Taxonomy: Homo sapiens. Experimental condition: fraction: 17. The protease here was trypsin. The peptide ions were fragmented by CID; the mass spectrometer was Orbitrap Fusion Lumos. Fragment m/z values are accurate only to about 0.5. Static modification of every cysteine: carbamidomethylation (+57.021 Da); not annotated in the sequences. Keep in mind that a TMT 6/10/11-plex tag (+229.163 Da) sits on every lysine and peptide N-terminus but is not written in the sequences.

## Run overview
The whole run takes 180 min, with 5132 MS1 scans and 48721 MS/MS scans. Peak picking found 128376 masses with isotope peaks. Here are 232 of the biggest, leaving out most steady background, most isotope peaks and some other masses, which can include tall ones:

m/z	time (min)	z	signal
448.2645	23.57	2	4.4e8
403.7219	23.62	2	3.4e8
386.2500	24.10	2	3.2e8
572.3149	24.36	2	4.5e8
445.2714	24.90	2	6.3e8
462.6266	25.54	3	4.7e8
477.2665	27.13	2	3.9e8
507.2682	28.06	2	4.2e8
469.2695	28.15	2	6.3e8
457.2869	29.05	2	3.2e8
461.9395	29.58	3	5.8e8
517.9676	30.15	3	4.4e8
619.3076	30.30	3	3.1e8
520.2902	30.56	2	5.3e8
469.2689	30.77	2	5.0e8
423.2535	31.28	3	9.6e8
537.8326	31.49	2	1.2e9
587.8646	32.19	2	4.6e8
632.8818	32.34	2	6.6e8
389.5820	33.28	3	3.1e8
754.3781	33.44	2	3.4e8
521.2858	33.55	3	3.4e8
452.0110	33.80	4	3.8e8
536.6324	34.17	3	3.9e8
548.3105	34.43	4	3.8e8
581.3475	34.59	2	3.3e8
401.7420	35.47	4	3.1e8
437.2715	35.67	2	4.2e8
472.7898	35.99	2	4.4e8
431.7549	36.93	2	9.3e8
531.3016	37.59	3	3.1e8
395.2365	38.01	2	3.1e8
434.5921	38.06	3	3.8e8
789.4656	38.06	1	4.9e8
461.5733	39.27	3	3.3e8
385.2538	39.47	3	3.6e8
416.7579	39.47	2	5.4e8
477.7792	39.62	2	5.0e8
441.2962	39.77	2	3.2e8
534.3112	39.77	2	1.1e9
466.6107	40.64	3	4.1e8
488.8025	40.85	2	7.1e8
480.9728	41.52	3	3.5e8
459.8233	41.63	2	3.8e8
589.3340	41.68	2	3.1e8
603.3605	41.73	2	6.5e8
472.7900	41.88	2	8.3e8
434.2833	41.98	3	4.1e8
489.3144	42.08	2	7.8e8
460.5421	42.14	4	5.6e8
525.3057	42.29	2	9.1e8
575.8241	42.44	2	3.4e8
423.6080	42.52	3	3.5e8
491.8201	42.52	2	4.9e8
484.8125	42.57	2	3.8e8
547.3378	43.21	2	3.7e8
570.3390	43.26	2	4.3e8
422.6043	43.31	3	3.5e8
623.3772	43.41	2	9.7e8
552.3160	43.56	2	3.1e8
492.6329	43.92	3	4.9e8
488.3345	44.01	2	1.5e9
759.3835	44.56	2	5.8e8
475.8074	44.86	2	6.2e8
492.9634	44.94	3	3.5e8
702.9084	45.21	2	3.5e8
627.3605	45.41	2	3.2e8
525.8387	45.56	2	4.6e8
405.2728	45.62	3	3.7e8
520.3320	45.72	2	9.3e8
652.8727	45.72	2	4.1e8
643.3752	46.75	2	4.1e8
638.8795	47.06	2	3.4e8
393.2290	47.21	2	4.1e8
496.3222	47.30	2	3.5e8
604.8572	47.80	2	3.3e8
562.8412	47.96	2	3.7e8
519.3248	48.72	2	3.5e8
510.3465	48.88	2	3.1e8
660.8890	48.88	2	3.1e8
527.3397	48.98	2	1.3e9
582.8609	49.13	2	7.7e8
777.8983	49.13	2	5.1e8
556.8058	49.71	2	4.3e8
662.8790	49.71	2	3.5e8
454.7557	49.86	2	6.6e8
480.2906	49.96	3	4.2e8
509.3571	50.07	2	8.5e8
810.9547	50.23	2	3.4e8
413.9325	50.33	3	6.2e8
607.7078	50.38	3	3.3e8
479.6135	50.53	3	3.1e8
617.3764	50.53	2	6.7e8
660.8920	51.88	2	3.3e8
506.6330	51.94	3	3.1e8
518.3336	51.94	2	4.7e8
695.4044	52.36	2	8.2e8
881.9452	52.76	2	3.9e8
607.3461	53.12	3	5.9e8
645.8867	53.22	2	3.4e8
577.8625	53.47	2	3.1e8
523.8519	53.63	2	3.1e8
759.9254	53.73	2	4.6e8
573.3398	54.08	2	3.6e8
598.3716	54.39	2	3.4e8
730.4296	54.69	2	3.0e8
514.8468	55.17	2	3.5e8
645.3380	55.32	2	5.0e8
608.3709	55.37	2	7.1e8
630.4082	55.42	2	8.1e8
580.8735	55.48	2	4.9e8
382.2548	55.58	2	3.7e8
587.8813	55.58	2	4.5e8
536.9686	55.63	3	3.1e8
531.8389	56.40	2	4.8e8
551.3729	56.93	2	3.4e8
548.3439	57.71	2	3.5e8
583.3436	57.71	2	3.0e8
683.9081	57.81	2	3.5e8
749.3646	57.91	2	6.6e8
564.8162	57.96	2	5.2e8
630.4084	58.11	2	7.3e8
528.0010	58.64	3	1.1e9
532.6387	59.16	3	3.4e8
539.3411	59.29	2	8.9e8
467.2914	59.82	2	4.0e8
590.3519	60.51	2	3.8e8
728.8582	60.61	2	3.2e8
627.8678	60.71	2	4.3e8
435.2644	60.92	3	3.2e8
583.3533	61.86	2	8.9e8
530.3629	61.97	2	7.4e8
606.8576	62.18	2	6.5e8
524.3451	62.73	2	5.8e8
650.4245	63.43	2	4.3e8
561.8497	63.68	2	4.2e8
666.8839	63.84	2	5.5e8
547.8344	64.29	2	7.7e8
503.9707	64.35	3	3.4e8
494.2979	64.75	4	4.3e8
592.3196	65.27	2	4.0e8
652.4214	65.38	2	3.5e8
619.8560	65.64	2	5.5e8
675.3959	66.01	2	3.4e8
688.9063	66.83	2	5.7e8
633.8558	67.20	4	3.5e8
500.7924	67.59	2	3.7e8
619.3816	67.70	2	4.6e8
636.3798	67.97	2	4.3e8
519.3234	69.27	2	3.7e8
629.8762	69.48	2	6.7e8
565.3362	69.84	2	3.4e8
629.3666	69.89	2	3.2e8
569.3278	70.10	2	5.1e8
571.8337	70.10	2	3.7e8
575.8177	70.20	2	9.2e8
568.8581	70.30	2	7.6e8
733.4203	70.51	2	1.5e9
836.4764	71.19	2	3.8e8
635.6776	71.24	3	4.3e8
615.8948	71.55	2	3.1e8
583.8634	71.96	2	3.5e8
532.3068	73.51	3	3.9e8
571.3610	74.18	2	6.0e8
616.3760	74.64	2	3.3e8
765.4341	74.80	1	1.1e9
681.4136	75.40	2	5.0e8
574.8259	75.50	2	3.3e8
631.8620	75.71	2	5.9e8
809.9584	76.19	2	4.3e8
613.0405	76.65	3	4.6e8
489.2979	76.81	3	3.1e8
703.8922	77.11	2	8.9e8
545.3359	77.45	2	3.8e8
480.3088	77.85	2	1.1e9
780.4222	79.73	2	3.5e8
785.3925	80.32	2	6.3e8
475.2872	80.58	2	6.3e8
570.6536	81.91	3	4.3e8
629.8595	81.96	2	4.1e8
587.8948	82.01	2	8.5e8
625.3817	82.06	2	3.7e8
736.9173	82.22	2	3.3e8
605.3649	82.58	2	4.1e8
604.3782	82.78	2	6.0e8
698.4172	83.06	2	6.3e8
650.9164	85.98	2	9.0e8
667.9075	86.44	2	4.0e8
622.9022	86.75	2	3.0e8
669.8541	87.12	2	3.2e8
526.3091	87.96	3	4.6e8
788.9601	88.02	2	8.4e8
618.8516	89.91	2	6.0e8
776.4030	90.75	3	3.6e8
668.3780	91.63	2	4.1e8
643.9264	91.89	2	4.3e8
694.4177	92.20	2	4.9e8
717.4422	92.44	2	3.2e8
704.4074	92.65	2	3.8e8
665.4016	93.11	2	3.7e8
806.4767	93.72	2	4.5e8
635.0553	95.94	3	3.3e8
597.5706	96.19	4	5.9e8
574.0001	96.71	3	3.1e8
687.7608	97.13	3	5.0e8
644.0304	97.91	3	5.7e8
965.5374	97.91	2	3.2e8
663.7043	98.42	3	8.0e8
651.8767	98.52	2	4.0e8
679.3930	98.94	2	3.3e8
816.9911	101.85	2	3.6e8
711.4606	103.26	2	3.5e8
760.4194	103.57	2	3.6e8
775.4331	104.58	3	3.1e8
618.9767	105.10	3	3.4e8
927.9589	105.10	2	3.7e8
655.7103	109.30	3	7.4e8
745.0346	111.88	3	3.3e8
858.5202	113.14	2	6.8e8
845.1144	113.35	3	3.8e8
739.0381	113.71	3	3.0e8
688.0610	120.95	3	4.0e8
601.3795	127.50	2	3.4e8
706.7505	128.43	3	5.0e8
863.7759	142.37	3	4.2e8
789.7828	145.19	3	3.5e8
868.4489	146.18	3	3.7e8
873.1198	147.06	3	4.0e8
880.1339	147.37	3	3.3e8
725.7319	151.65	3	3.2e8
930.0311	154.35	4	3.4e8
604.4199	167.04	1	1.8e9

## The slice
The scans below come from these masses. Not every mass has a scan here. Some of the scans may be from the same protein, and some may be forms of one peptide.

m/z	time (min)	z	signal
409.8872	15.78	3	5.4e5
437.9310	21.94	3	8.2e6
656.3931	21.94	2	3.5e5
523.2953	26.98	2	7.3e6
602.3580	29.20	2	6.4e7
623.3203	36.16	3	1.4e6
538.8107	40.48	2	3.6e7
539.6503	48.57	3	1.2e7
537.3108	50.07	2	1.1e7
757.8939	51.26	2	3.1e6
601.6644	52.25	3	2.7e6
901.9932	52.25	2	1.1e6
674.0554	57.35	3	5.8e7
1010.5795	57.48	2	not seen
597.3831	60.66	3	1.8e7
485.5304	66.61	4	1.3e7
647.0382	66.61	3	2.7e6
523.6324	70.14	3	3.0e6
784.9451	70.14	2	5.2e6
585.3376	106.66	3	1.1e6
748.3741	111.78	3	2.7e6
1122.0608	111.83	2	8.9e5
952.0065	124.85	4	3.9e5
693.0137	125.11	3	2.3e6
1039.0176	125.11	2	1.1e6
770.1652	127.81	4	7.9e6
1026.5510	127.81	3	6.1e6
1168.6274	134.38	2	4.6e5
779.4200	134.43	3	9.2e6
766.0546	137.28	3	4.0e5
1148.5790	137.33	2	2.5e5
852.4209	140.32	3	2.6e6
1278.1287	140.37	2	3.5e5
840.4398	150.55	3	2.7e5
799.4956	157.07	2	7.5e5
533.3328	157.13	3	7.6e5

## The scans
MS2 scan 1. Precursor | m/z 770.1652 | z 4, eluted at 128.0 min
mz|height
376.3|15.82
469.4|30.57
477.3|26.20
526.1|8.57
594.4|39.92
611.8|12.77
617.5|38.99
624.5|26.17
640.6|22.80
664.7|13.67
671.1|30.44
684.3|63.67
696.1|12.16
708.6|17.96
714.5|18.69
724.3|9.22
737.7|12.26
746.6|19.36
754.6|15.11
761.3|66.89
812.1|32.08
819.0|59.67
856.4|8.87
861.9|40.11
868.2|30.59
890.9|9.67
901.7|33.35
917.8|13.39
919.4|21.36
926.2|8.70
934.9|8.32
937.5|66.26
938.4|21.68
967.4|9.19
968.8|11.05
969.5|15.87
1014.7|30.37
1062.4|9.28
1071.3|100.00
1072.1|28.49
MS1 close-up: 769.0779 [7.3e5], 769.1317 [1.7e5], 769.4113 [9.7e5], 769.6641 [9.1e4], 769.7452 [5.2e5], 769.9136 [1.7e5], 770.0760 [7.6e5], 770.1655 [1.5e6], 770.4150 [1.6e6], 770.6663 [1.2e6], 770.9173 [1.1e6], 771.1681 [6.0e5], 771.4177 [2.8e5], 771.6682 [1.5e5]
Shortlist:
#1 LRPAAAPLEELTMGTSCLPDTFTK (prob. 0.90)
From: General transcription factor 3C polypeptide 1 (GTF3C1, Q12789)
Peak labels: 376.3 y1 +K, 477.3 y2 +T, 624.5 y3 +F, 937.5 y6 +PDT, 469.4 y6++, 526.1 y7++ +L, 696.1 b11++, 746.6 b12++ +T, 812.1 b13++ +M, 890.9 b15++ +GT, 934.9 b16++ +S, 1014.7 b17++ +C, 1071.3 b18++ +L, 919.4 y6-H2O, 938.4 y6 isotope

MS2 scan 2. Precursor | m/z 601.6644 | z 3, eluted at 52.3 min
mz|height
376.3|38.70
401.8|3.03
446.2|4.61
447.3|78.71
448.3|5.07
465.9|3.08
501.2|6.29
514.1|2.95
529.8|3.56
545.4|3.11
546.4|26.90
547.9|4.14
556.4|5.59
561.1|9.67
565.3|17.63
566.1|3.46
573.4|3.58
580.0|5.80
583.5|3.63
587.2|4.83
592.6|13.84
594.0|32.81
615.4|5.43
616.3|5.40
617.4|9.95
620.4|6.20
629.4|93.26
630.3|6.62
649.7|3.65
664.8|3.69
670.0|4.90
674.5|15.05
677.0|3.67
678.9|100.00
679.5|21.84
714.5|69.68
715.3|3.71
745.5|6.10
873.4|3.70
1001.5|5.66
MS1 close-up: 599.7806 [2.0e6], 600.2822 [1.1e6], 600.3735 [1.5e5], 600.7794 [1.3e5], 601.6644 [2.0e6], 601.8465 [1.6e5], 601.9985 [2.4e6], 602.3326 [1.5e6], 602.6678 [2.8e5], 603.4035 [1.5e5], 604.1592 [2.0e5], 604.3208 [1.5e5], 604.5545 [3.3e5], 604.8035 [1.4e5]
Shortlist:
#1 EAWEQQQGAVAK (prob. 0.99)
From: Nucleolar protein 9 (NOP9, Q86U38)
Peak labels: 376.3 y1 +K, 447.3 y2 +A, 546.4 y3 +V, 617.4 y4 +A, 674.5 y5 +G, 401.8 y6++ +Q, 465.9 y7++ +Q, 529.8 y8++ +Q, 745.5 b4, 873.4 b5 +Q, 1001.5 b6 +Q, 501.2 b6++, 565.3 b7++ +Q, 594.0 b8++ +G, 629.4 b9++ +A, 678.9 b10++ +V, 714.5 b11++ +A, 448.3 y2 isotope

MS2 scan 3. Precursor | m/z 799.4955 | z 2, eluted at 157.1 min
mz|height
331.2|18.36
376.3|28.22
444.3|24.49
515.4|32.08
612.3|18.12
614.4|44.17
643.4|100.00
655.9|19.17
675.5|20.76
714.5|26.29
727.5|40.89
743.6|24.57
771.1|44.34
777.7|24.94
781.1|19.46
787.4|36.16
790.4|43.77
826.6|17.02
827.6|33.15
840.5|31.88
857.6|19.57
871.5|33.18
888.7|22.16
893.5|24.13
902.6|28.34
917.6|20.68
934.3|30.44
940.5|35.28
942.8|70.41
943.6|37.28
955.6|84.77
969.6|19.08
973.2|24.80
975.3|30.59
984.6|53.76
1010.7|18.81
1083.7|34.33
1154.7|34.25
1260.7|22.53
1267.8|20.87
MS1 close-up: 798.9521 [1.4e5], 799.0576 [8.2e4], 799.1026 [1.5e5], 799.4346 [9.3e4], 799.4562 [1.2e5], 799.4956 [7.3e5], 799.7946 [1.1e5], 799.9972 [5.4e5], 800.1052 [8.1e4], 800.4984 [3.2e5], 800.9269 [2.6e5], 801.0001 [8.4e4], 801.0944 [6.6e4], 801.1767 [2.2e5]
Shortlist:
#1 TLAVLLDNILQR (prob. 0.99)
From: Alpha-1,6-mannosylglycoprotein 6-beta-N-acetylglucosaminyltransferase A (MGAT5, Q09328)
Peak labels: 643.4 y5, 871.5 y7 +LD, 984.6 y8 +L, 1083.7 y9 +V, 1154.7 y10 +A, 1267.8 y11 +L, 331.2 b1 +T, 444.3 b2 +L, 515.4 b3 +A, 614.4 b4 +V, 727.5 b5 +L, 840.5 b6 +L, 955.6 b7 +D, 790.4 p-H2O++

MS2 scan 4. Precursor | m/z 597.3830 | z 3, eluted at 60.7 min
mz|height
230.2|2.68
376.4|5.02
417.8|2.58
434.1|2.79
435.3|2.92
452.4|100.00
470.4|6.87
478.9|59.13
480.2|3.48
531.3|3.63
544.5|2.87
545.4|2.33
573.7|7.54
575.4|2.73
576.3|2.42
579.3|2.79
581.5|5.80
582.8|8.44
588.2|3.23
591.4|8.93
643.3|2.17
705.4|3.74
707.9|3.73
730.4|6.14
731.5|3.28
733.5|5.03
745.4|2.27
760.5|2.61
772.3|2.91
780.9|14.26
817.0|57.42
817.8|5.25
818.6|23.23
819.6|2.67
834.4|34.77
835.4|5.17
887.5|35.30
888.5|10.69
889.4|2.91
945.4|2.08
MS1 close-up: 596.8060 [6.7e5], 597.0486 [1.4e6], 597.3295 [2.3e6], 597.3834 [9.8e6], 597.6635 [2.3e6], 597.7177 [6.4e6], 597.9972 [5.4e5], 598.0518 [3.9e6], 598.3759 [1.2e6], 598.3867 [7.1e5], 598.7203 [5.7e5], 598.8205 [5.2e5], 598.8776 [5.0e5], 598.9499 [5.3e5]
Shortlist:
#1 TTVIQDGIKK (prob. 0.99)
From: General transcription factor 3C polypeptide 1 (GTF3C1, Q12789)
Peak labels: 376.4 y1 +K, 733.5 y2 +K, 452.4 y4++ +GI, 730.4 y9++, 531.3 b3 +TTV, 772.3 b5 +IQ, 887.5 b6 +D, 707.9 b9++ +GIK, 591.4 p-H2O+++, 888.5 b6 isotope

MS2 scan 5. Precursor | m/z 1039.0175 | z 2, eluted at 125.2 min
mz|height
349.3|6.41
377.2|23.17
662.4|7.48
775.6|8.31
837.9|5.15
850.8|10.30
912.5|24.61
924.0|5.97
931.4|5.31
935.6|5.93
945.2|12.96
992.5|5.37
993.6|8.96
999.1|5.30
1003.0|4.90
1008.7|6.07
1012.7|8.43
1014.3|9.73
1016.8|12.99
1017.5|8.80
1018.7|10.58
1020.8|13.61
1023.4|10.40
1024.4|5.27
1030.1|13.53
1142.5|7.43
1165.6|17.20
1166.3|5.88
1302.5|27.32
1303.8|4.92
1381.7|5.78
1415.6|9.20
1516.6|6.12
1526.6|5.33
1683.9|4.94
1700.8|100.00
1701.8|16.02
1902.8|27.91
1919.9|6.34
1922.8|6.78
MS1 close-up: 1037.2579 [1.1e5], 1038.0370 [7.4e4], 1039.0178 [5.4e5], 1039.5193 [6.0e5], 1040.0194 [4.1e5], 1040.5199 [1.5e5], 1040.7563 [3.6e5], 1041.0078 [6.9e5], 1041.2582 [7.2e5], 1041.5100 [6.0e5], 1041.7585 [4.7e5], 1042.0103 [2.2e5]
Shortlist:
#1 FPSTICTESFQFLDR (prob. 0.99)
From: General transcription factor 3C polypeptide 1 (GTF3C1, Q12789)
Peak labels: 912.5 y7, 1142.5 y9 +TE, 1302.5 y10 +C, 1415.6 y11 +I, 1516.6 y12 +T, 1700.8 y14 +PS, 850.8 y14++, 377.2 b1 +F, 662.4 b4 +PST, 775.6 b5 +I, 935.6 b6 +C, 1165.6 b8 +TE, 1902.8 b14, 1023.4 y8-H2O, 1381.7 b10-H2O, 349.3 a1, 1030.1 p-H2O++, 1701.8 y14 isotope

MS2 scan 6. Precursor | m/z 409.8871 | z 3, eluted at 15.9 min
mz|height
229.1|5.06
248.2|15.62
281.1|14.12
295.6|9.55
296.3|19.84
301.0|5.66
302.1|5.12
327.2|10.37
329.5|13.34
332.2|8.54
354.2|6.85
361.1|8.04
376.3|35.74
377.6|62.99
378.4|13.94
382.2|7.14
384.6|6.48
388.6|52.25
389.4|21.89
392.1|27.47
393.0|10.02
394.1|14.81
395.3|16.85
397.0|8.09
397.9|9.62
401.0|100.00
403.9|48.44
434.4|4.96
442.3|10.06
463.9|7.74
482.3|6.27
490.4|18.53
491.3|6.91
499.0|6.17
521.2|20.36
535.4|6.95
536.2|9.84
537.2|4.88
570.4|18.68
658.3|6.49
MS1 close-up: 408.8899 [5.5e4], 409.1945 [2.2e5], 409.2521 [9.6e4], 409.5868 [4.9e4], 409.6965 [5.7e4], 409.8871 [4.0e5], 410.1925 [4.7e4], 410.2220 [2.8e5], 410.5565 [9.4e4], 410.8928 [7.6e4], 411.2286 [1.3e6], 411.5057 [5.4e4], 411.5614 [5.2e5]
Shortlist:
#1 VIQHCEGR (prob. 0.99)
From: 5'-3' DNA helicase ZGRF1 (ZGRF1, Q86YA3)
Peak labels: 361.1 y3 +EGR, 521.2 y4 +C, 658.3 y5 +H, 394.1 y6++ +Q, 442.3 b2 +VI, 570.4 b3 +Q, 354.2 b4++ +H, 434.4 b5++ +C, 499.0 b6++ +E, 329.5 y5++ or b1, 403.9 p-H2O+++

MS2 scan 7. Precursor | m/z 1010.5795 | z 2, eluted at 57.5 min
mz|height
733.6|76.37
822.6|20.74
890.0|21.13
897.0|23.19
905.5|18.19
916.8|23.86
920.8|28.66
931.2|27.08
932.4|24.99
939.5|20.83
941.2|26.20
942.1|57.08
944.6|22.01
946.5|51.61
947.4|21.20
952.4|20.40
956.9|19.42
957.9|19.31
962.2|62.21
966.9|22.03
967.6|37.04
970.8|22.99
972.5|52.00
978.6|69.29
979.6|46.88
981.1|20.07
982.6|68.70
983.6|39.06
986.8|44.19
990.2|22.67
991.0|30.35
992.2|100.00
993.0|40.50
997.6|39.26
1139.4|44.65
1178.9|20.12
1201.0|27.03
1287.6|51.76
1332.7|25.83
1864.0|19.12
Shortlist:
#1 LQEELSENDKK (prob. 0.90)
From: Structural maintenance of chromosomes protein 2 (SMC2, O95347)
Peak labels: 733.6 y2 +KK, 1178.9 y6, 1287.6 b9, 944.6 y4-H2O

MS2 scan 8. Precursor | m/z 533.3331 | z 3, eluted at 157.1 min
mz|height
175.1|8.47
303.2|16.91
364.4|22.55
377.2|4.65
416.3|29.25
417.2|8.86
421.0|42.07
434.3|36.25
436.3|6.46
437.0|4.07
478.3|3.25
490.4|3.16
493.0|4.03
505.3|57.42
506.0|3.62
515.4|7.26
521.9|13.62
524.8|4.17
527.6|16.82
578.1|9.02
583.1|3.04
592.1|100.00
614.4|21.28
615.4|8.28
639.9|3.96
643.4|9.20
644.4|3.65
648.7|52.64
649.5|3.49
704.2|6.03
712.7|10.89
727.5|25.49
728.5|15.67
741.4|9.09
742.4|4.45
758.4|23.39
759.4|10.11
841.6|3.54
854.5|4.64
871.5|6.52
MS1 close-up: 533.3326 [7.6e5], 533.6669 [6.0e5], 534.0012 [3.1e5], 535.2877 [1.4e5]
The same neutral mass as scan 3, at another charge and at about the same time. Shared peaks include scan 3's b3, b4, b5, y5 and y7.
Shortlist:
#1 TLAVLLDNILQR (prob. 0.99)
From: Alpha-1,6-mannosylglycoprotein 6-beta-N-acetylglucosaminyltransferase A (MGAT5, Q09328)
Peak labels: 175.1 y1 +R, 303.2 y2 +Q, 416.3 y3 +L, 643.4 y5 +NI, 758.4 y6 +D, 871.5 y7 +L, 436.3 y7++, 493.0 y8++ +L, 578.1 y10++ +AV, 515.4 b3 +TLA, 614.4 b4 +V, 727.5 b5 +L, 364.4 b5++, 421.0 b6++ +L, 478.3 b7++ +D, 592.1 b9++ +NI, 648.7 b10++ +L, 712.7 b11++ +Q, 741.4 y6-NH3, 854.5 y7-NH3, 583.1 b9-H2O++, 527.6 p-H2O+++, 417.2 y3 isotope, 615.4 b4 isotope, 644.4 y5 isotope, 728.5 b5 isotope, 742.4 y6-NH3 isotope, 759.4 y6 isotope

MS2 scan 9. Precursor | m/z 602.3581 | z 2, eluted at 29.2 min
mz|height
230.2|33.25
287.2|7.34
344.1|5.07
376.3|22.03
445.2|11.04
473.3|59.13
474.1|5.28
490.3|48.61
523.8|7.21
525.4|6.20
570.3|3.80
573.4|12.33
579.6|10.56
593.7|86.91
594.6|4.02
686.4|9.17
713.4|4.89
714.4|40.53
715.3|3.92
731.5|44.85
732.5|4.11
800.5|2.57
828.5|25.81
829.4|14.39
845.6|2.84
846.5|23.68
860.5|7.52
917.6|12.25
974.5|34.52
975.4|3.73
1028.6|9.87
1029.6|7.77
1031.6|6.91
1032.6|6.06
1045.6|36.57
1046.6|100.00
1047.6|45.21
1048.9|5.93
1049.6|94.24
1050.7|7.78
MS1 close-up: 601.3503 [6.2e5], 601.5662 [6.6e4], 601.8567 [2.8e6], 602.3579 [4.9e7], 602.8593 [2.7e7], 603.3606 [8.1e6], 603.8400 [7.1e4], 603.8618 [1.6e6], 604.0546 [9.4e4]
Shortlist:
#1 GGEQINK (prob. 0.70)
From: Far upstream element-binding protein 2 (KHSRP, Q92945), if the peptide is right
Peak labels: 376.3 y1 +K, 490.3 y2 +N, 731.5 y4 +QI, 860.5 y5 +E, 917.6 y6 +G, 287.2 b1 +G, 344.1 b2 +G, 473.3 b3 +E, 714.4 b5 +QI, 828.5 b6 +N, 713.4 y4-H2O, 445.2 a3, 573.4 a4, 686.4 a5, 800.5 a6, 593.7 p-H2O++, 474.1 b3 isotope, 715.3 b5 isotope, 732.5 y4 isotope, 829.4 b6 isotope

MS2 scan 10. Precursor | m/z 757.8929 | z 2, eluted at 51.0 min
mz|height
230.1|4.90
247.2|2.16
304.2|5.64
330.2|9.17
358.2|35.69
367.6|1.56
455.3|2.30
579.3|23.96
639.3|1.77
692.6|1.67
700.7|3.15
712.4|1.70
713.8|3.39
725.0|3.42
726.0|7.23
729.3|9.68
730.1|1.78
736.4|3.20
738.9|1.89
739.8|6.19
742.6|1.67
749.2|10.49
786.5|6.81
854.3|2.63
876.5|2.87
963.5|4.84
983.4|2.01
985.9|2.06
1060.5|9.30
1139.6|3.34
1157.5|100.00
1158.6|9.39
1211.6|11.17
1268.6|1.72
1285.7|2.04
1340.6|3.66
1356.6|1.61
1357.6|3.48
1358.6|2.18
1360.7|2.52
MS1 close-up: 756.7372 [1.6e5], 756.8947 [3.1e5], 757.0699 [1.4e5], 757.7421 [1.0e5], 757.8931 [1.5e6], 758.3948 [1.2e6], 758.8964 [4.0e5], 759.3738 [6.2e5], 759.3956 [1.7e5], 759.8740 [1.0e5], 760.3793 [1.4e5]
Shortlist:
#1 QPPSFPGAAEER (prob. 0.99)
From: General transcription factor 3C polypeptide 1 (GTF3C1, Q12789)
Peak labels: 304.2 y2 +ER, 729.3 y7, 876.5 y8 +F, 963.5 y9 +S, 1060.5 y10 +P, 1157.5 y11 +P, 579.3 y11++, 358.2 b1 +Q, 455.3 b2 +P, 639.3 b4 +PS, 786.5 b5 +F, 1211.6 b10, 1340.6 b11 +E, 1139.6 y11-H2O, 330.2 a1, 749.2 p-H2O++, 1158.6 y11 isotope

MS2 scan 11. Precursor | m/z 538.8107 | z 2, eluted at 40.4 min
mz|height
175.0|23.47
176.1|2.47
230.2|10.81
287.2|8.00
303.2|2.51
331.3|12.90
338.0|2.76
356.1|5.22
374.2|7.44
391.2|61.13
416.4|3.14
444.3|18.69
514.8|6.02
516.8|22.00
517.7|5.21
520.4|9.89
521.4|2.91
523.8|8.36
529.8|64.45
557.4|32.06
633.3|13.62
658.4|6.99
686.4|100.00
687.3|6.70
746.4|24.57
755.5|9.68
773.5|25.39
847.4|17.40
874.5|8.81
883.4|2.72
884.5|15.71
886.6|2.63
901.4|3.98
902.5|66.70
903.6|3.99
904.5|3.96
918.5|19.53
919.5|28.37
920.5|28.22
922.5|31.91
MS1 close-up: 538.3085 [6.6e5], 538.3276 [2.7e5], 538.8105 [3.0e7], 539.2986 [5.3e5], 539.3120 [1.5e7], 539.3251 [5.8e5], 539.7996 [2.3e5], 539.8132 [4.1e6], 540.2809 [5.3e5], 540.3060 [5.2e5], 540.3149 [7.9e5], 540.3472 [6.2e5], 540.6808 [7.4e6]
Shortlist:
#1 TLLESER (prob. 0.50)
#2 TILESER (prob. 0.50)
Mass alone cannot separate the I and L versions.
From: Nucleolar protein 9 (NOP9, Q86U38) (or a close relative)
Peak labels, assuming the first: 175.0 y1 +R, 391.2 y3 +SE, 520.4 y4 +E, 633.3 y5 +L, 746.4 y6 +L, 331.3 b1 +T, 444.3 b2 +L, 557.4 b3 +L, 686.4 b4 +E, 773.5 b5 +S, 902.5 b6 +E, 287.2 y2-NH3, 755.5 b5-H2O, 884.5 b6-H2O, 303.2 a1, 416.4 a2, 658.4 a4, 874.5 a6, 529.8 p-H2O++, 521.4 y4 isotope, 687.3 b4 isotope, 903.6 b6 isotope

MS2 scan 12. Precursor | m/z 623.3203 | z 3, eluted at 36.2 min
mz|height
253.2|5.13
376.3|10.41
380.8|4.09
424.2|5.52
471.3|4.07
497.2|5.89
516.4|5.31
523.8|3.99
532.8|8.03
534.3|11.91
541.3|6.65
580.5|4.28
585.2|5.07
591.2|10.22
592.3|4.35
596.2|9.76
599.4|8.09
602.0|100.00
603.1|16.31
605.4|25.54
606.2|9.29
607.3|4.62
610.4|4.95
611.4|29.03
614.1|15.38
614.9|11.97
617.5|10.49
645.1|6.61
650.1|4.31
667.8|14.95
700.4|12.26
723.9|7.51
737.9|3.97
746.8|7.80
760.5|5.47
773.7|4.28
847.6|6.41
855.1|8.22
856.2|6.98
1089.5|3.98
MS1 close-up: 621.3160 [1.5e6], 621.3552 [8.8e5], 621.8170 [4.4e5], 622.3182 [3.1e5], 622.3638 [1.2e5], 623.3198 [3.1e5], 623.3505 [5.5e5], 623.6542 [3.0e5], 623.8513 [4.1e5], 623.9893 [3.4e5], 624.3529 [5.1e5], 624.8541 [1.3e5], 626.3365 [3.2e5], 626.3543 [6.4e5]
Shortlist:
#1 LQTQM(ox)DQDEGTK (prob. 0.90)
From: Conserved oligomeric Golgi complex subunit 3 (COG3, Q96JB2)
Peak labels: 376.3 y1 +K, 534.3 y3 +GT, 471.3 b2 +LQ, 700.4 b4 +TQ, 847.6 b5 +M(ox), 667.8 b9++, 746.8 b11++ +GT, 516.4 y3-H2O, 760.5 y5-H2O, 737.9 b11-H2O++, 617.5 p-H2O+++

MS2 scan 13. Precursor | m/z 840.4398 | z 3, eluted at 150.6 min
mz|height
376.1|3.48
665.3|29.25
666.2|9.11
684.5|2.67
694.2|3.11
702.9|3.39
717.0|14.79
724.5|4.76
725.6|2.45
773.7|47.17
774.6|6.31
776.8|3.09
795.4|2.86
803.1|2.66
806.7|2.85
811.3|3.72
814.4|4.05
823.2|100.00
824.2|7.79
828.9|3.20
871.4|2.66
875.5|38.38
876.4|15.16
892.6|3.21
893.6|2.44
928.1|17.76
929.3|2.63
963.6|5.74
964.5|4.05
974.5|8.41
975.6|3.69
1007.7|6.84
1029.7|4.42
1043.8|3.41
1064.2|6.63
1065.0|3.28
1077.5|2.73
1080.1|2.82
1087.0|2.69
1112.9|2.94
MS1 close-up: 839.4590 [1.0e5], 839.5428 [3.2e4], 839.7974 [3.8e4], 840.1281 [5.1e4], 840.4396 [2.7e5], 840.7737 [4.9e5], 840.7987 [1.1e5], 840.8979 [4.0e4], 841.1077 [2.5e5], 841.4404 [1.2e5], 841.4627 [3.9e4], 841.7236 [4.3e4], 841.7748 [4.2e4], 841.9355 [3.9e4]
Shortlist:
#1 LFYAPAAGGPEELVPIPGNTNY (prob. 0.90)
From: Collagen alpha-1(XII) chain (COL12A1, Q99715)
Peak labels: 665.3 y6, 875.5 y8 +PI, 974.5 y9 +V, 724.5 b4, 892.6 b6 +PA, 963.6 b7 +A, 1077.5 b9 +GG, 717.0 b12++ +PEE, 773.7 b13++ +L, 823.2 b14++ +V, 928.1 b16++ +PI, 666.2 y6 isotope, 725.6 b4 isotope, 876.4 y8 isotope, 964.5 b7 isotope, 975.6 y9 isotope

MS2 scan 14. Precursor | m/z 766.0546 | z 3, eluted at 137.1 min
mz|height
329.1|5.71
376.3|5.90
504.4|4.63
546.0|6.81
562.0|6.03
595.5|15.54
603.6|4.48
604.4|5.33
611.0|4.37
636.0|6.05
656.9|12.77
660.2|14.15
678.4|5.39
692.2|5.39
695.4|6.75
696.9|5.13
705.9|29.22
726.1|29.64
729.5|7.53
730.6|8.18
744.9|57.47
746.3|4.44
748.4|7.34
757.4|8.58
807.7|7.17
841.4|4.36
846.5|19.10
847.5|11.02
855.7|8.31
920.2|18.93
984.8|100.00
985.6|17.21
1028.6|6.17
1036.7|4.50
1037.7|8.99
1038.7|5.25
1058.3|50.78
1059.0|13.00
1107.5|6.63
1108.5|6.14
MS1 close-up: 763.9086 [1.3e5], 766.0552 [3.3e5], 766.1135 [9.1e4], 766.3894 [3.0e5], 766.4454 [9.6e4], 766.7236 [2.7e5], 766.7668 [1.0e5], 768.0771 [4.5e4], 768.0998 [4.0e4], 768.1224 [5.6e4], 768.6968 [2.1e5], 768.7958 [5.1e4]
Shortlist:
#1 NFLIEPFVPHSQAEEFY (prob. 0.99)
From: ATP-citrate synthase (ACLY, P53396)
Peak labels: 329.1 y2 +FY, 1107.5 y9, 603.6 y10++ +V, 726.1 y12++ +PF, 604.4 b3 +NFL, 846.5 b5 +IE, 595.5 b8++ +PFV, 855.7 b13++, 920.2 b14++ +E, 984.8 b15++ +E, 1058.3 b16++ +F, 847.5 b5 isotope

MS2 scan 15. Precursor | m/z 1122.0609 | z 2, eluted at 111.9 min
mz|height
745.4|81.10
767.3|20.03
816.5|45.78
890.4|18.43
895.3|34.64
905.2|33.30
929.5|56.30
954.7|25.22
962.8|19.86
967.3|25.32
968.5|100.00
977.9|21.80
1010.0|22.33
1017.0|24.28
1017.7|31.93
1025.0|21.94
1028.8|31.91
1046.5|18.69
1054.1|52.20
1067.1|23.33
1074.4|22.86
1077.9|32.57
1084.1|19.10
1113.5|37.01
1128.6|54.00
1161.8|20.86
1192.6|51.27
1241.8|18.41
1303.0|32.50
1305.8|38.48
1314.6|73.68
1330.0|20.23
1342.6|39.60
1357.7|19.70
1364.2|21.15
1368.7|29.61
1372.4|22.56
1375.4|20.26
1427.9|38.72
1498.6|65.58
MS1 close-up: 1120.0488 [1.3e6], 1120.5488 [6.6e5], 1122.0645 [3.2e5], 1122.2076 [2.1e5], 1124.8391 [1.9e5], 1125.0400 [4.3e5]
Shortlist:
#1 EQEEAIAQFPYVEFTGR (prob. 0.90)
From: Transmembrane protein 106C (TMEM106C, Q9BVX2)
Peak labels: 968.5 y8, 1314.6 y11 +AQF, 1427.9 y12 +I, 745.4 b4, 816.5 b5 +A, 929.5 b6 +I, 1128.6 b8 +AQ

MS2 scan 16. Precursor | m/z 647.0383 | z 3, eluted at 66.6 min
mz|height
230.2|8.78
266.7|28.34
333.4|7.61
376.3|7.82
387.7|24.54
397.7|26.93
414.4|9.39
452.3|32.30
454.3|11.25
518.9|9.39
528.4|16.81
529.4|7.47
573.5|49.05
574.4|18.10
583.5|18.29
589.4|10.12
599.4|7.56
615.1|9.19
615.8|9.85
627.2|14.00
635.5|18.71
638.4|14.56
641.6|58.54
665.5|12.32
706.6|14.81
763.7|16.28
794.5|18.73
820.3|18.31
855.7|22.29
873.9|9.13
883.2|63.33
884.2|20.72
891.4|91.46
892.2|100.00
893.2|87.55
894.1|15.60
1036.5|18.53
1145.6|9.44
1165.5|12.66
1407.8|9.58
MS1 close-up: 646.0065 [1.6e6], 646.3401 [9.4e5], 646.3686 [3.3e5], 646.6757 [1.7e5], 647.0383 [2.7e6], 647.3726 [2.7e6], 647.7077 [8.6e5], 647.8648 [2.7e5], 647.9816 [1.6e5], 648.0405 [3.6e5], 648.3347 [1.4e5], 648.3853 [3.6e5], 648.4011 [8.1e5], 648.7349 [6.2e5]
Shortlist:
#1 ALNHEIEELEKR (prob. 0.99)
From: Structural maintenance of chromosomes protein 2 (SMC2, O95347)
Peak labels: 266.7 y2++ +KR, 387.7 y4++ +LE, 452.3 y5++ +E, 1145.6 y7 +IE, 573.5 y7++, 706.6 y9++ +HE, 763.7 y10++ +N, 820.3 y11++ +L, 414.4 b2 +AL, 528.4 b3 +N, 665.5 b4 +H, 333.4 b4++, 794.5 b5 +E, 397.7 b5++, 454.3 b6++ +I, 1036.5 b7 +E, 518.9 b7++, 1165.5 b8 +E, 583.5 b8++, 1407.8 b10 +LE, 883.2 b11++ +K, 589.4 b11+++, 873.9 b11-H2O++, 529.4 b3 isotope

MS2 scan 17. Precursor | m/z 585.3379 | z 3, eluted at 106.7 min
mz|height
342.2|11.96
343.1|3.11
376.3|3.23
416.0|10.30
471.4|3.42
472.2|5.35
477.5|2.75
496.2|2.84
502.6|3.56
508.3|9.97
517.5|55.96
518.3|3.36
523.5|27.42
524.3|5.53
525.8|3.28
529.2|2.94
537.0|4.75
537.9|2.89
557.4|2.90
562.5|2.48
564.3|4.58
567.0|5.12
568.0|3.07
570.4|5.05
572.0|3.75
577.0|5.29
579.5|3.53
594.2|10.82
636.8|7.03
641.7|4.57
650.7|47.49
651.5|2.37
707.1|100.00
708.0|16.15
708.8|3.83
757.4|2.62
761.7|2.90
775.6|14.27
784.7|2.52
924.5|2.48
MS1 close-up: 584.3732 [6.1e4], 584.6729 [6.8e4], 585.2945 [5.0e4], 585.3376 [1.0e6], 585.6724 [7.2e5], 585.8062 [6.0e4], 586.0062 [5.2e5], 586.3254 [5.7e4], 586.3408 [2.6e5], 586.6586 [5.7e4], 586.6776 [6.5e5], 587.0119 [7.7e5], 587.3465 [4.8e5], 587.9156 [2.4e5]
Shortlist:
#1 KQDIENILHW (prob. 0.99)
From: Cytoplasmic aconitate hydratase (ACO1, P21399)
Peak labels: 342.2 y2 +HW, 924.5 y7, 416.0 b3++ +KQD, 537.0 b5++ +IE, 594.2 b6++ +N, 650.7 b7++ +I, 707.1 b8++ +L, 775.6 b9++ +H, 517.5 b9+++

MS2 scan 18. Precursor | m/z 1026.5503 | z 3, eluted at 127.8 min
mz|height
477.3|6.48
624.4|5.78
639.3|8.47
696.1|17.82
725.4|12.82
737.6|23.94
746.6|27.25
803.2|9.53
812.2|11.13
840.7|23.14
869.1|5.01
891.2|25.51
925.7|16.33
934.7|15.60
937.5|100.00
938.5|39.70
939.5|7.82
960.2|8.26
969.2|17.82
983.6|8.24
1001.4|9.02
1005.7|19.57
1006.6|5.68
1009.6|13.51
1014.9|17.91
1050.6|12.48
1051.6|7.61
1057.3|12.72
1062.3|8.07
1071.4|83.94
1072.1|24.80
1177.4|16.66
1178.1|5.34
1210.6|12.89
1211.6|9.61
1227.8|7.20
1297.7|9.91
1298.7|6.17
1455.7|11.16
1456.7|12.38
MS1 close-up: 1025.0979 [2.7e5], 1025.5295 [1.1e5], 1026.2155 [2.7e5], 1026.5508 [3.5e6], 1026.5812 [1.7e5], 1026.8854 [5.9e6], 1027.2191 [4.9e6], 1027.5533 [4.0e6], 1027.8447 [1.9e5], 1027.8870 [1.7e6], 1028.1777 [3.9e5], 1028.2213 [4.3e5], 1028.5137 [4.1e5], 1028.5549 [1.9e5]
The same neutral mass as scan 1, in a different charge state and at about the same time. Shared peaks include that scan's b13++, b15++, b16++, b17++, b18++, y2, y3 and y6.
Shortlist:
#1 LRPAAAPLEELTMGTSCLPDTFTK (prob. 0.99)
From: General transcription factor 3C polypeptide 1 (GTF3C1, Q12789)
Peak labels: 477.3 y2 +TK, 624.4 y3 +F, 725.4 y4 +T, 937.5 y6 +PD, 1050.6 y7 +L, 1210.6 y8 +C, 1297.7 y9 +S, 1455.7 y11 +GT, 639.3 b10++, 696.1 b11++ +L, 746.6 b12++ +T, 812.2 b13++ +M, 840.7 b14++ +G, 891.2 b15++ +T, 934.7 b16++ +S, 1014.9 b17++ +C, 1071.4 b18++ +L, 1177.4 b20++ +PD, 1227.8 b21++ +T, 737.6 b12-H2O++, 925.7 b16-H2O++, 1005.7 b17-H2O++, 1062.3 b18-H2O++, 938.5 y6 isotope, 1051.6 y7 isotope, 1211.6 y8 isotope, 1298.7 y9 isotope, 1456.7 y11 isotope

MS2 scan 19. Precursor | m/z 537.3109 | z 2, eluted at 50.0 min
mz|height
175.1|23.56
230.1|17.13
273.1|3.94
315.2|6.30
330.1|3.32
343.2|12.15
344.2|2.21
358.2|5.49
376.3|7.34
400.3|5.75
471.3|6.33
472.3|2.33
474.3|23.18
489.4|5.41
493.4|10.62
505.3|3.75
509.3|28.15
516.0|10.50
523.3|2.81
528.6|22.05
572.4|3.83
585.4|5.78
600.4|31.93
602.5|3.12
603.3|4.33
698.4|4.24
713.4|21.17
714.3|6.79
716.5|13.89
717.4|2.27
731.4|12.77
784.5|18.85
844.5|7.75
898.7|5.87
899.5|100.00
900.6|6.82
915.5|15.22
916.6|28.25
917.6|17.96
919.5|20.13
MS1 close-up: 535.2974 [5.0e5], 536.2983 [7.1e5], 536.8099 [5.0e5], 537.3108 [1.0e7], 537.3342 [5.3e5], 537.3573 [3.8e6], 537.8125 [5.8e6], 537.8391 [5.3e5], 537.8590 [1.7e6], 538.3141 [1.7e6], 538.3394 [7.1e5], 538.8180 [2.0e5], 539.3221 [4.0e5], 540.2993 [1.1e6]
Shortlist:
#1 LQELADR (prob. 0.99)
From: Origin recognition complex subunit 5 (ORC5, O43913)
Peak labels: 175.1 y1 +R, 474.3 y4 +LAD, 603.3 y5 +E, 731.4 y6 +Q, 343.2 b1 +L, 471.3 b2 +Q, 600.4 b3 +E, 713.4 b4 +L, 784.5 b5 +A, 899.5 b6 +D, 273.1 y2-NH3, 585.4 y5-H2O, 315.2 a1, 572.4 a3, 528.6 p-H2O++, 472.3 b2 isotope, 900.6 b6 isotope

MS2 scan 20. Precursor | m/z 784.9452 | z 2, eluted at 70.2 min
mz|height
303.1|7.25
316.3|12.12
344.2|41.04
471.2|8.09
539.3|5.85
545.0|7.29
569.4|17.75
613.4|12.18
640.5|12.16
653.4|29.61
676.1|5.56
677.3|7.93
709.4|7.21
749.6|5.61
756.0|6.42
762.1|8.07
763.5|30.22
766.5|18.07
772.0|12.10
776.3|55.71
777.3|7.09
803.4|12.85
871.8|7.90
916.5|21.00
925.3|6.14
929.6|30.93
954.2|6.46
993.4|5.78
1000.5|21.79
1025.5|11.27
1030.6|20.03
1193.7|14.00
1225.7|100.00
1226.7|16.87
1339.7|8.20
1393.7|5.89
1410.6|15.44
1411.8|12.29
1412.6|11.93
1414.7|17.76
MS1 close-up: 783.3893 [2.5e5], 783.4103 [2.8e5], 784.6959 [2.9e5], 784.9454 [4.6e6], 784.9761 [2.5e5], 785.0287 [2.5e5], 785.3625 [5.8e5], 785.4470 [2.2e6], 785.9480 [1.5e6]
Shortlist:
#1 NPQAYLNYK (prob. 0.99)
From: General transcription factor 3C polypeptide 1 (GTF3C1, Q12789)
Peak labels: 539.3 y2 +YK, 653.4 y3 +N, 766.5 y4 +L, 929.6 y5 +Y, 1000.5 y6 +A, 1225.7 y8 +PQ, 613.4 y8++, 344.2 b1 +N, 569.4 b3 +PQ, 640.5 b4 +A, 803.4 b5 +Y, 916.5 b6 +L, 1030.6 b7 +N, 1193.7 b8 +Y, 749.6 y4-NH3, 316.3 a1, 776.3 p-H2O++, 1226.7 y8 isotope

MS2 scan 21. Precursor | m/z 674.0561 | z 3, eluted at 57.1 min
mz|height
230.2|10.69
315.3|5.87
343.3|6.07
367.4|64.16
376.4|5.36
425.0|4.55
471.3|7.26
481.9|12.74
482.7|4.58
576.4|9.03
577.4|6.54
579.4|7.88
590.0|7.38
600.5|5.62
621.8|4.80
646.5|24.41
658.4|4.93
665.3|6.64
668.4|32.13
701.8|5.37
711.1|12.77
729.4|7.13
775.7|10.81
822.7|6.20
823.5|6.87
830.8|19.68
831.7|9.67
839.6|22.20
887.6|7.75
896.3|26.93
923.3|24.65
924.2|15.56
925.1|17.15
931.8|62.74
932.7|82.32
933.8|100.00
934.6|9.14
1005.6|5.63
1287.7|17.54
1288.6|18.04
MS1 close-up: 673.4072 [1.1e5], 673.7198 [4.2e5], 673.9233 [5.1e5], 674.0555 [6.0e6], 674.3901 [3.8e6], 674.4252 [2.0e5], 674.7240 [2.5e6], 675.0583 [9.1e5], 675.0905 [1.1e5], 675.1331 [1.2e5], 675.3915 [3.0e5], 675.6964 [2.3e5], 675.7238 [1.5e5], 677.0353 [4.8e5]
Shortlist:
#1 LQEELSENDKK (prob. 0.99)
From: Structural maintenance of chromosomes protein 2 (SMC2, O95347)
Peak labels: 376.4 y1 +K, 367.4 y2++ +K, 425.0 y3++ +D, 481.9 y4++ +N, 590.0 y6++ +SE, 646.5 y7++ +L, 711.1 y8++ +E, 775.7 y9++ +E, 839.6 y10++ +Q, 343.3 b1 +L, 471.3 b2 +Q, 600.5 b3 +E, 729.4 b4 +E, 1287.7 b9, 315.3 a1, 668.4 p-H2O+++

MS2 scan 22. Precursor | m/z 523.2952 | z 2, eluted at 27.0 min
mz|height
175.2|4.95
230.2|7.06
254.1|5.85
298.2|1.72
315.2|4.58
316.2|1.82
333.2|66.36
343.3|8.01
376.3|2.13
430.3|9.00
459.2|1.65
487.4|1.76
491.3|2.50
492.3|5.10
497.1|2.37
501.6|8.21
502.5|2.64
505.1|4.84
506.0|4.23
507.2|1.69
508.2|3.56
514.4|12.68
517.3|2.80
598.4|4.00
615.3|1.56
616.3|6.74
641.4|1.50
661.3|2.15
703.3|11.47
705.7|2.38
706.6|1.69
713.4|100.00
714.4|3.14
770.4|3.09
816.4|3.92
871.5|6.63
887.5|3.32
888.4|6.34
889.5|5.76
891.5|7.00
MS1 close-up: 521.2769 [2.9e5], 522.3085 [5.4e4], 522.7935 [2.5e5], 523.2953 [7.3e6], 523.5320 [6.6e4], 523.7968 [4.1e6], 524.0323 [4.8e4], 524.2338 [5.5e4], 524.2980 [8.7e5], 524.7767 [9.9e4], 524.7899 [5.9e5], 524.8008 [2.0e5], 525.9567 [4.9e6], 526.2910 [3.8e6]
Shortlist:
#1 LSPADGTR (prob. 0.99)
From: Collagen alpha-1(XII) chain (COL12A1, Q99715)
Peak labels: 175.2 y1 +R, 333.2 y3 +GT, 616.3 y6 +PAD, 703.3 y7 +S, 343.3 b1 +L, 430.3 b2 +S, 713.4 b5 +PAD, 770.4 b6 +G, 871.5 b7 +T, 514.4 p-H2O++, 714.4 b5 isotope

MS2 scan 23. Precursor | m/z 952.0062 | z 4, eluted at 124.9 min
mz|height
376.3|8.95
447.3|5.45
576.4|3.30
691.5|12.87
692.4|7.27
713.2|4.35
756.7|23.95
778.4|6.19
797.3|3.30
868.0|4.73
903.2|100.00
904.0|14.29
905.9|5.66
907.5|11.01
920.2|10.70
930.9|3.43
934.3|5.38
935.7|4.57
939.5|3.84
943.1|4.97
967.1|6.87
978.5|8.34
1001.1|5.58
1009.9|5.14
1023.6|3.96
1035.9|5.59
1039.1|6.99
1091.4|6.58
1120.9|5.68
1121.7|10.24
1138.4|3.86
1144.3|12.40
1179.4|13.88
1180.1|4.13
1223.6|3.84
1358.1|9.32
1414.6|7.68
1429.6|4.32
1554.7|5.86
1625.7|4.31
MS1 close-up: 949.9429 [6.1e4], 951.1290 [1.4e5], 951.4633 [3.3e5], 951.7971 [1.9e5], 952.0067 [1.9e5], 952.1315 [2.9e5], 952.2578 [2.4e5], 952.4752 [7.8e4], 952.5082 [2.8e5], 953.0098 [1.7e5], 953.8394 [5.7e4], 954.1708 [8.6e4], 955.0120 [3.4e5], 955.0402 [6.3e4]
Shortlist:
#1 AGQLDAEAAGLREPPVPPATADPFLLAESDEAK (prob. 0.90)
From: Leucine zipper putative tumor suppressor 2 (LZTS2, Q9BRK4)
Peak labels: 376.3 y1 +K, 447.3 y2 +A, 576.4 y3 +E, 691.5 y4 +D, 778.4 y5 +S, 907.5 y6 +E, 978.5 y7 +A, 1091.4 y8 +L, 1001.1 y17++, 756.7 b13++, 903.2 b16++ +PPV, 1121.7 b21++, 1179.4 b22++ +D, 1358.1 b25++ +PFL, 692.4 y4 isotope

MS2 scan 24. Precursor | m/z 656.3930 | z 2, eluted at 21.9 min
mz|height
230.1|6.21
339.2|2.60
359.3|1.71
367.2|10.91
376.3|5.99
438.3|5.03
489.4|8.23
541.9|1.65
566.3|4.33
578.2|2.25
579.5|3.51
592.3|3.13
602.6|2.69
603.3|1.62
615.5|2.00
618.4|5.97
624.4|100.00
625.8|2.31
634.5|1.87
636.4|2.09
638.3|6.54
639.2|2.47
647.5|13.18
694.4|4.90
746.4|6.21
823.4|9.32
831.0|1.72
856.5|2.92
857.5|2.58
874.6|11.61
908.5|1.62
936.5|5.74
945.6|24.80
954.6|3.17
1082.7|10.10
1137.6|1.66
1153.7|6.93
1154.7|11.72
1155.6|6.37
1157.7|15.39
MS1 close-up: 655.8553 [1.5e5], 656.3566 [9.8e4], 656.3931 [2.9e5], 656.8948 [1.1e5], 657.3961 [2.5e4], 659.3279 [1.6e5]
Shortlist:
#1 HAQQELK (prob. 0.99)
From: Structural maintenance of chromosomes protein 2 (SMC2, O95347)
Peak labels: 376.3 y1 +K, 489.4 y2 +L, 618.4 y3 +E, 746.4 y4 +Q, 874.6 y5 +Q, 945.6 y6 +A, 367.2 b1 +H, 438.3 b2 +A, 566.3 b3 +Q, 694.4 b4 +Q, 823.4 b5 +E, 936.5 b6 +L, 359.3 y1-NH3, 856.5 y5-H2O, 339.2 a1, 647.5 p-H2O++

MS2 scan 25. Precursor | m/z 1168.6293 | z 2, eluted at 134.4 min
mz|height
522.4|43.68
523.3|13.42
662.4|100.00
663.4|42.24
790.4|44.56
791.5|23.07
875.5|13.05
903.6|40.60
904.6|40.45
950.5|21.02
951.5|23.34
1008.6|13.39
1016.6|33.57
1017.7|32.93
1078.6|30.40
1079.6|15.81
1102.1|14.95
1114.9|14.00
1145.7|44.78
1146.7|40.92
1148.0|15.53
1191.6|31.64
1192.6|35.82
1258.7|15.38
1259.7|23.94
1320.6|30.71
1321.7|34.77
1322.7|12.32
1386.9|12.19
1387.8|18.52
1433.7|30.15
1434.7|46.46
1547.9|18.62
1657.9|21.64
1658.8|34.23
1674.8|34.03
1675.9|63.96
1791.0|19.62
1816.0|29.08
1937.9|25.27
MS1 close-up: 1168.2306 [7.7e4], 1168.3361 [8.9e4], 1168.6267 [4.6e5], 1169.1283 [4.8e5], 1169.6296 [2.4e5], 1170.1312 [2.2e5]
Shortlist:
#1 AVFDQIIELQNAQDAIYR (prob. 0.90)
From: Gamma-tubulin complex component 3 (TUBGCP3, Q96CW5)
Peak labels: 522.4 y4, 950.5 y8, 1078.6 y9 +Q, 1191.6 y10 +L, 1320.6 y11 +E, 1433.7 y12 +I, 1674.8 y14 +QI, 662.4 b4, 790.4 b5 +Q, 903.6 b6 +I, 1016.6 b7 +I, 1145.7 b8 +E, 1258.7 b9 +L, 1386.9 b10 +Q, 1657.9 y14-NH3, 875.5 a6, 523.3 y4 isotope, 663.4 b4 isotope, 791.5 b5 isotope, 1079.6 y9 isotope, 1146.7 b8 isotope

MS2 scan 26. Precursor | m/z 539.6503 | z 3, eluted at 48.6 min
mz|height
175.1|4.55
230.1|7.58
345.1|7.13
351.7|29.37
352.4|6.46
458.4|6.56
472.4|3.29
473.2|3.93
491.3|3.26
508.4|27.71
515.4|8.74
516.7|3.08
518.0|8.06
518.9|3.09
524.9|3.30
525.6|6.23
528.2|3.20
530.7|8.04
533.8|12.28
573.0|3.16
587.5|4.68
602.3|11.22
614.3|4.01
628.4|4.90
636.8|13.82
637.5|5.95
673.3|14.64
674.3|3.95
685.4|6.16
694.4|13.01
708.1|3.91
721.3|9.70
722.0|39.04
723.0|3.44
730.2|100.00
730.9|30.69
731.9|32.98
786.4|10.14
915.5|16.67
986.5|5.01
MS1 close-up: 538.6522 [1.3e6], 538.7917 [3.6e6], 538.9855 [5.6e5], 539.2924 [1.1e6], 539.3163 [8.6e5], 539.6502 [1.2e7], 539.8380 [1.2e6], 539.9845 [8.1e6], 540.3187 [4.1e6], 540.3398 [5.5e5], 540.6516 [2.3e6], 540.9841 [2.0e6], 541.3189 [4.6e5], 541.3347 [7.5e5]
Shortlist:
#1 DQEALEAVKR (prob. 0.99)
From: Structural maintenance of chromosomes protein 2 (SMC2, O95347)
Peak labels: 175.1 y1 +R, 351.7 y4++ +AVK, 508.4 y7++ +ALE, 573.0 y8++ +E, 636.8 y9++ +Q, 345.1 b1 +D, 473.2 b2 +Q, 602.3 b3 +E, 673.3 b4 +A, 786.4 b5 +L, 915.5 b6 +E, 458.4 b6++, 986.5 b7 +A, 722.0 b9++ +VK, 515.4 y2-NH3, 614.3 y3-NH3, 685.4 y4-NH3, 533.8 p-H2O+++, 674.3 b4 isotope

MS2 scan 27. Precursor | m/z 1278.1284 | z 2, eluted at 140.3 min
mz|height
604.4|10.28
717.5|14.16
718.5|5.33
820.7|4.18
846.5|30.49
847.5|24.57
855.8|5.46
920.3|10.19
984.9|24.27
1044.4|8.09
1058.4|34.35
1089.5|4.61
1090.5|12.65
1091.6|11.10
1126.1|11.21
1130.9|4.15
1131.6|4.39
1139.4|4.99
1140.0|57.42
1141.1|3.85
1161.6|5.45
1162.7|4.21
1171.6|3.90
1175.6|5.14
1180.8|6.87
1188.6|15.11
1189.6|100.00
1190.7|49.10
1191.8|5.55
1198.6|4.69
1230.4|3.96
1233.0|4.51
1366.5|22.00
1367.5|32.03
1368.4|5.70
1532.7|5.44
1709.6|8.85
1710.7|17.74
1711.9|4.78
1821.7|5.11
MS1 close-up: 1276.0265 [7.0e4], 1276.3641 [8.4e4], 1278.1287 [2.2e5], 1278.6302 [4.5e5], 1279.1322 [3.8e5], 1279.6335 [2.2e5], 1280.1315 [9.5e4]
Against scan 14, this peptide measures about 259.10 Da heavier. The peaks in common include that scan's b3, b15++ and b16++. Moved by the same mass: that scan's y9 to 1366.5 (y11 here).
Shortlist:
#1 NFLIEPFVPHSQAEEFYVC (prob. 0.98)
From: ATP-citrate synthase (ACLY, P53396)
Peak labels: 1366.5 y11, 1709.6 y14 +PFV, 604.4 b3 +NFL, 717.5 b4 +I, 1090.5 b7 +EPF, 1189.6 b8 +V, 984.9 b15++, 1058.4 b16++ +F, 1140.0 b17++ +Y, 1171.6 b8-H2O, 1161.6 a8, 846.5 b5 or y6, 920.3 y15++ or b14++, 718.5 b4 isotope, 1091.6 b7 isotope, 1190.7 b8 isotope

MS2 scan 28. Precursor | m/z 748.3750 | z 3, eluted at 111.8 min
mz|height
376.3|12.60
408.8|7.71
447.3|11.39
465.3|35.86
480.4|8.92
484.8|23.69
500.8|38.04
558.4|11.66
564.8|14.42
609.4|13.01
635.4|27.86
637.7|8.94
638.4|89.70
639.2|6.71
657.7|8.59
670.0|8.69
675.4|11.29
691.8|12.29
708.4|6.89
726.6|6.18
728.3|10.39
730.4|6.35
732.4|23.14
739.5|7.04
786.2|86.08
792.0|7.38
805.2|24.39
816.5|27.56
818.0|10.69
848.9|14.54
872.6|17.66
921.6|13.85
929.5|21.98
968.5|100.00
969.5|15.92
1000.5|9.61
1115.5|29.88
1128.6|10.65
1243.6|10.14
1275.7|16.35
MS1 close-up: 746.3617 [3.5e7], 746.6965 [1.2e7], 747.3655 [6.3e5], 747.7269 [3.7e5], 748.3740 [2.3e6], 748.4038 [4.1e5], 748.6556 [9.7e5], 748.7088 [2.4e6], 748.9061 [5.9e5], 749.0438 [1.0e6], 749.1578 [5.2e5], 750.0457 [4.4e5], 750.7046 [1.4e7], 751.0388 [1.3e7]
Same neutral mass as scan 15, at another charge and at about the same time. Recurring here: that scan's b5, b6, b8 and y8.
Shortlist:
#1 EQEEAIAQFPYVEFTGR (prob. 0.99)
From: Transmembrane protein 106C (TMEM106C, Q9BVX2)
Peak labels: 480.4 y4, 609.4 y5 +E, 708.4 y6 +V, 968.5 y8 +PY, 484.8 y8++, 1115.5 y9 +F, 558.4 y9++, 1243.6 y10 +Q, 657.7 y11++ +A, 816.5 b5, 408.8 b5++, 929.5 b6 +I, 465.3 b6++, 1000.5 b7 +A, 500.8 b7++, 1128.6 b8 +Q, 564.8 b8++, 1275.7 b9 +F, 638.4 b9++, 818.0 b12++ +PYV, 728.3 b4-NH3, 969.5 y8 isotope

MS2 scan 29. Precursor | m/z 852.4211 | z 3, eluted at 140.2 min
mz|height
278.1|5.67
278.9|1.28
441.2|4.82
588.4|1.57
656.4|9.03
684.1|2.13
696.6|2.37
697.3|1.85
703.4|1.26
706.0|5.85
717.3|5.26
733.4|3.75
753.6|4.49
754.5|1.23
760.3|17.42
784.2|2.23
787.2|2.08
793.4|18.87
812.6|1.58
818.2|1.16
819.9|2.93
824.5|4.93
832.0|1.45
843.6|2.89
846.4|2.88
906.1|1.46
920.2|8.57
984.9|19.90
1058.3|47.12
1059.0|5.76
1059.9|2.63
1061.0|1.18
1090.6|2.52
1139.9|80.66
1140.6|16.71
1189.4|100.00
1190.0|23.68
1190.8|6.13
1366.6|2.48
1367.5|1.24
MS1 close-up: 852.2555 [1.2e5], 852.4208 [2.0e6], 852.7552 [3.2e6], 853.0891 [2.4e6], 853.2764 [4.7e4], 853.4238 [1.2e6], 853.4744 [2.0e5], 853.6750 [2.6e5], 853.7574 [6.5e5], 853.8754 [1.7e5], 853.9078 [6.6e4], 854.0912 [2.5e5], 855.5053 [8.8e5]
Same neutral mass as scan 27, at another charge and at about the same time. Shared peaks include that scan's b7, b15++, b16++, b17++ and y11.
Shortlist:
#1 NFLIEPFVPHSQAEEFYVC (prob. 0.99)
From: ATP-citrate synthase (ACLY, P53396)
Peak labels: 278.1 y2 +VC, 441.2 y3 +Y, 1366.6 y11, 684.1 y11++, 733.4 y12++ +V, 1090.6 b7, 819.9 b12++, 984.9 b15++ +AEE, 1058.3 b16++ +F, 1139.9 b17++ +Y, 1189.4 b18++ +V, 920.2 b14++ or y15++, 1367.5 y11 isotope

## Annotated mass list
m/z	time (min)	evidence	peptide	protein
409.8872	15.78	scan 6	VIQHCEGR	ZGRF1
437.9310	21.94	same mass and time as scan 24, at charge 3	HAQQELK	SMC2
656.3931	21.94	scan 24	HAQQELK	SMC2
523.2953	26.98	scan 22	LSPADGTR	COL12A1
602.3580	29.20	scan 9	GGEQINK (uncertain)	KHSRP, if the peptide is right
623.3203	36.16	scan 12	LQTQM(ox)DQDEGTK	COG3
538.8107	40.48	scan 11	TLLESER (I or L uncertain)	NOP9 (or a close relative)
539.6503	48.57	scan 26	DQEALEAVKR	SMC2
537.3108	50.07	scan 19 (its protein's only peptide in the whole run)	LQELADR	ORC5 (rests on one peptide)
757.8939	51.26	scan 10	QPPSFPGAAEER	GTF3C1
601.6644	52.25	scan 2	EAWEQQQGAVAK	NOP9
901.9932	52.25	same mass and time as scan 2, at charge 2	EAWEQQQGAVAK	NOP9
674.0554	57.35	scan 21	LQEELSENDKK	SMC2
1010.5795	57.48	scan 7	LQEELSENDKK	SMC2
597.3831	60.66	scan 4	TTVIQDGIKK	GTF3C1
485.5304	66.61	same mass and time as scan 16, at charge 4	ALNHEIEELEKR	SMC2
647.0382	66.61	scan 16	ALNHEIEELEKR	SMC2
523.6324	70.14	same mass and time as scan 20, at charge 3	NPQAYLNYK	GTF3C1
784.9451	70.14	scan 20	NPQAYLNYK	GTF3C1
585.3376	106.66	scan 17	KQDIENILHW	ACO1
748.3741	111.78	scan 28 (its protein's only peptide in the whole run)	EQEEAIAQFPYVEFTGR	TMEM106C (rests on one peptide)
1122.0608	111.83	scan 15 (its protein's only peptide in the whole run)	EQEEAIAQFPYVEFTGR	TMEM106C (rests on one peptide)
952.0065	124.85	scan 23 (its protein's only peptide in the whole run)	AGQLDAEAAGLREPPVPPATADPFLLAESDEAK	LZTS2 (rests on one peptide)
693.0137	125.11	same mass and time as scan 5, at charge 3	FPSTICTESFQFLDR	GTF3C1
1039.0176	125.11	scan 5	FPSTICTESFQFLDR	GTF3C1
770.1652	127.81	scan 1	LRPAAAPLEELTMGTSCLPDTFTK	GTF3C1
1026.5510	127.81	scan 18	LRPAAAPLEELTMGTSCLPDTFTK	GTF3C1
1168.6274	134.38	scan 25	AVFDQIIELQNAQDAIYR	TUBGCP3
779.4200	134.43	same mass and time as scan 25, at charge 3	AVFDQIIELQNAQDAIYR	TUBGCP3
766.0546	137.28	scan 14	NFLIEPFVPHSQAEEFY	ACLY
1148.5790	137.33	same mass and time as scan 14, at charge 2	NFLIEPFVPHSQAEEFY	ACLY
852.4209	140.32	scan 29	NFLIEPFVPHSQAEEFYVC	ACLY
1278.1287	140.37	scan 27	NFLIEPFVPHSQAEEFYVC	ACLY
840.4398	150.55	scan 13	LFYAPAAGGPEELVPIPGNTNY	COL12A1
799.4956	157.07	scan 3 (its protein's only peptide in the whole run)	TLAVLLDNILQR	MGAT5 (rests on one peptide)
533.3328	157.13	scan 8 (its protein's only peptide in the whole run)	TLAVLLDNILQR	MGAT5 (rests on one peptide)

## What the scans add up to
- Scans 1, 4, 5, 10, 18 and 20: 5 peptides of General transcription factor 3C polypeptide 1 (GTF3C1, Q12789). These scans cover residues 531-542, 677-686, 1326-1334, 1515-1529 and 1688-1711 of its 2109 residues.
- Scans 2 and 11: 2 peptides of Nucleolar protein 9 (NOP9, Q86U38). These scans cover residues 217-223 and 614-625 of its 636 residues. 1 of the peptides could also come from a close relative.
- Scans 7, 16, 21, 24 and 26: 4 peptides of Structural maintenance of chromosomes protein 2 (SMC2, O95347). These scans cover residues 263-273, 276-287, 425-431 and 447-456 of its 1197 residues.
- Scans 13 and 22: 2 peptides of Collagen alpha-1(XII) chain (COL12A1, Q99715). These scans cover residues 1876-1897 and 2237-2244 of its 3063 residues.
- Scans 14, 27 and 29: 2 peptides of ATP-citrate synthase (ACLY, P53396). These scans cover residues 104-122 of its 1101 residues.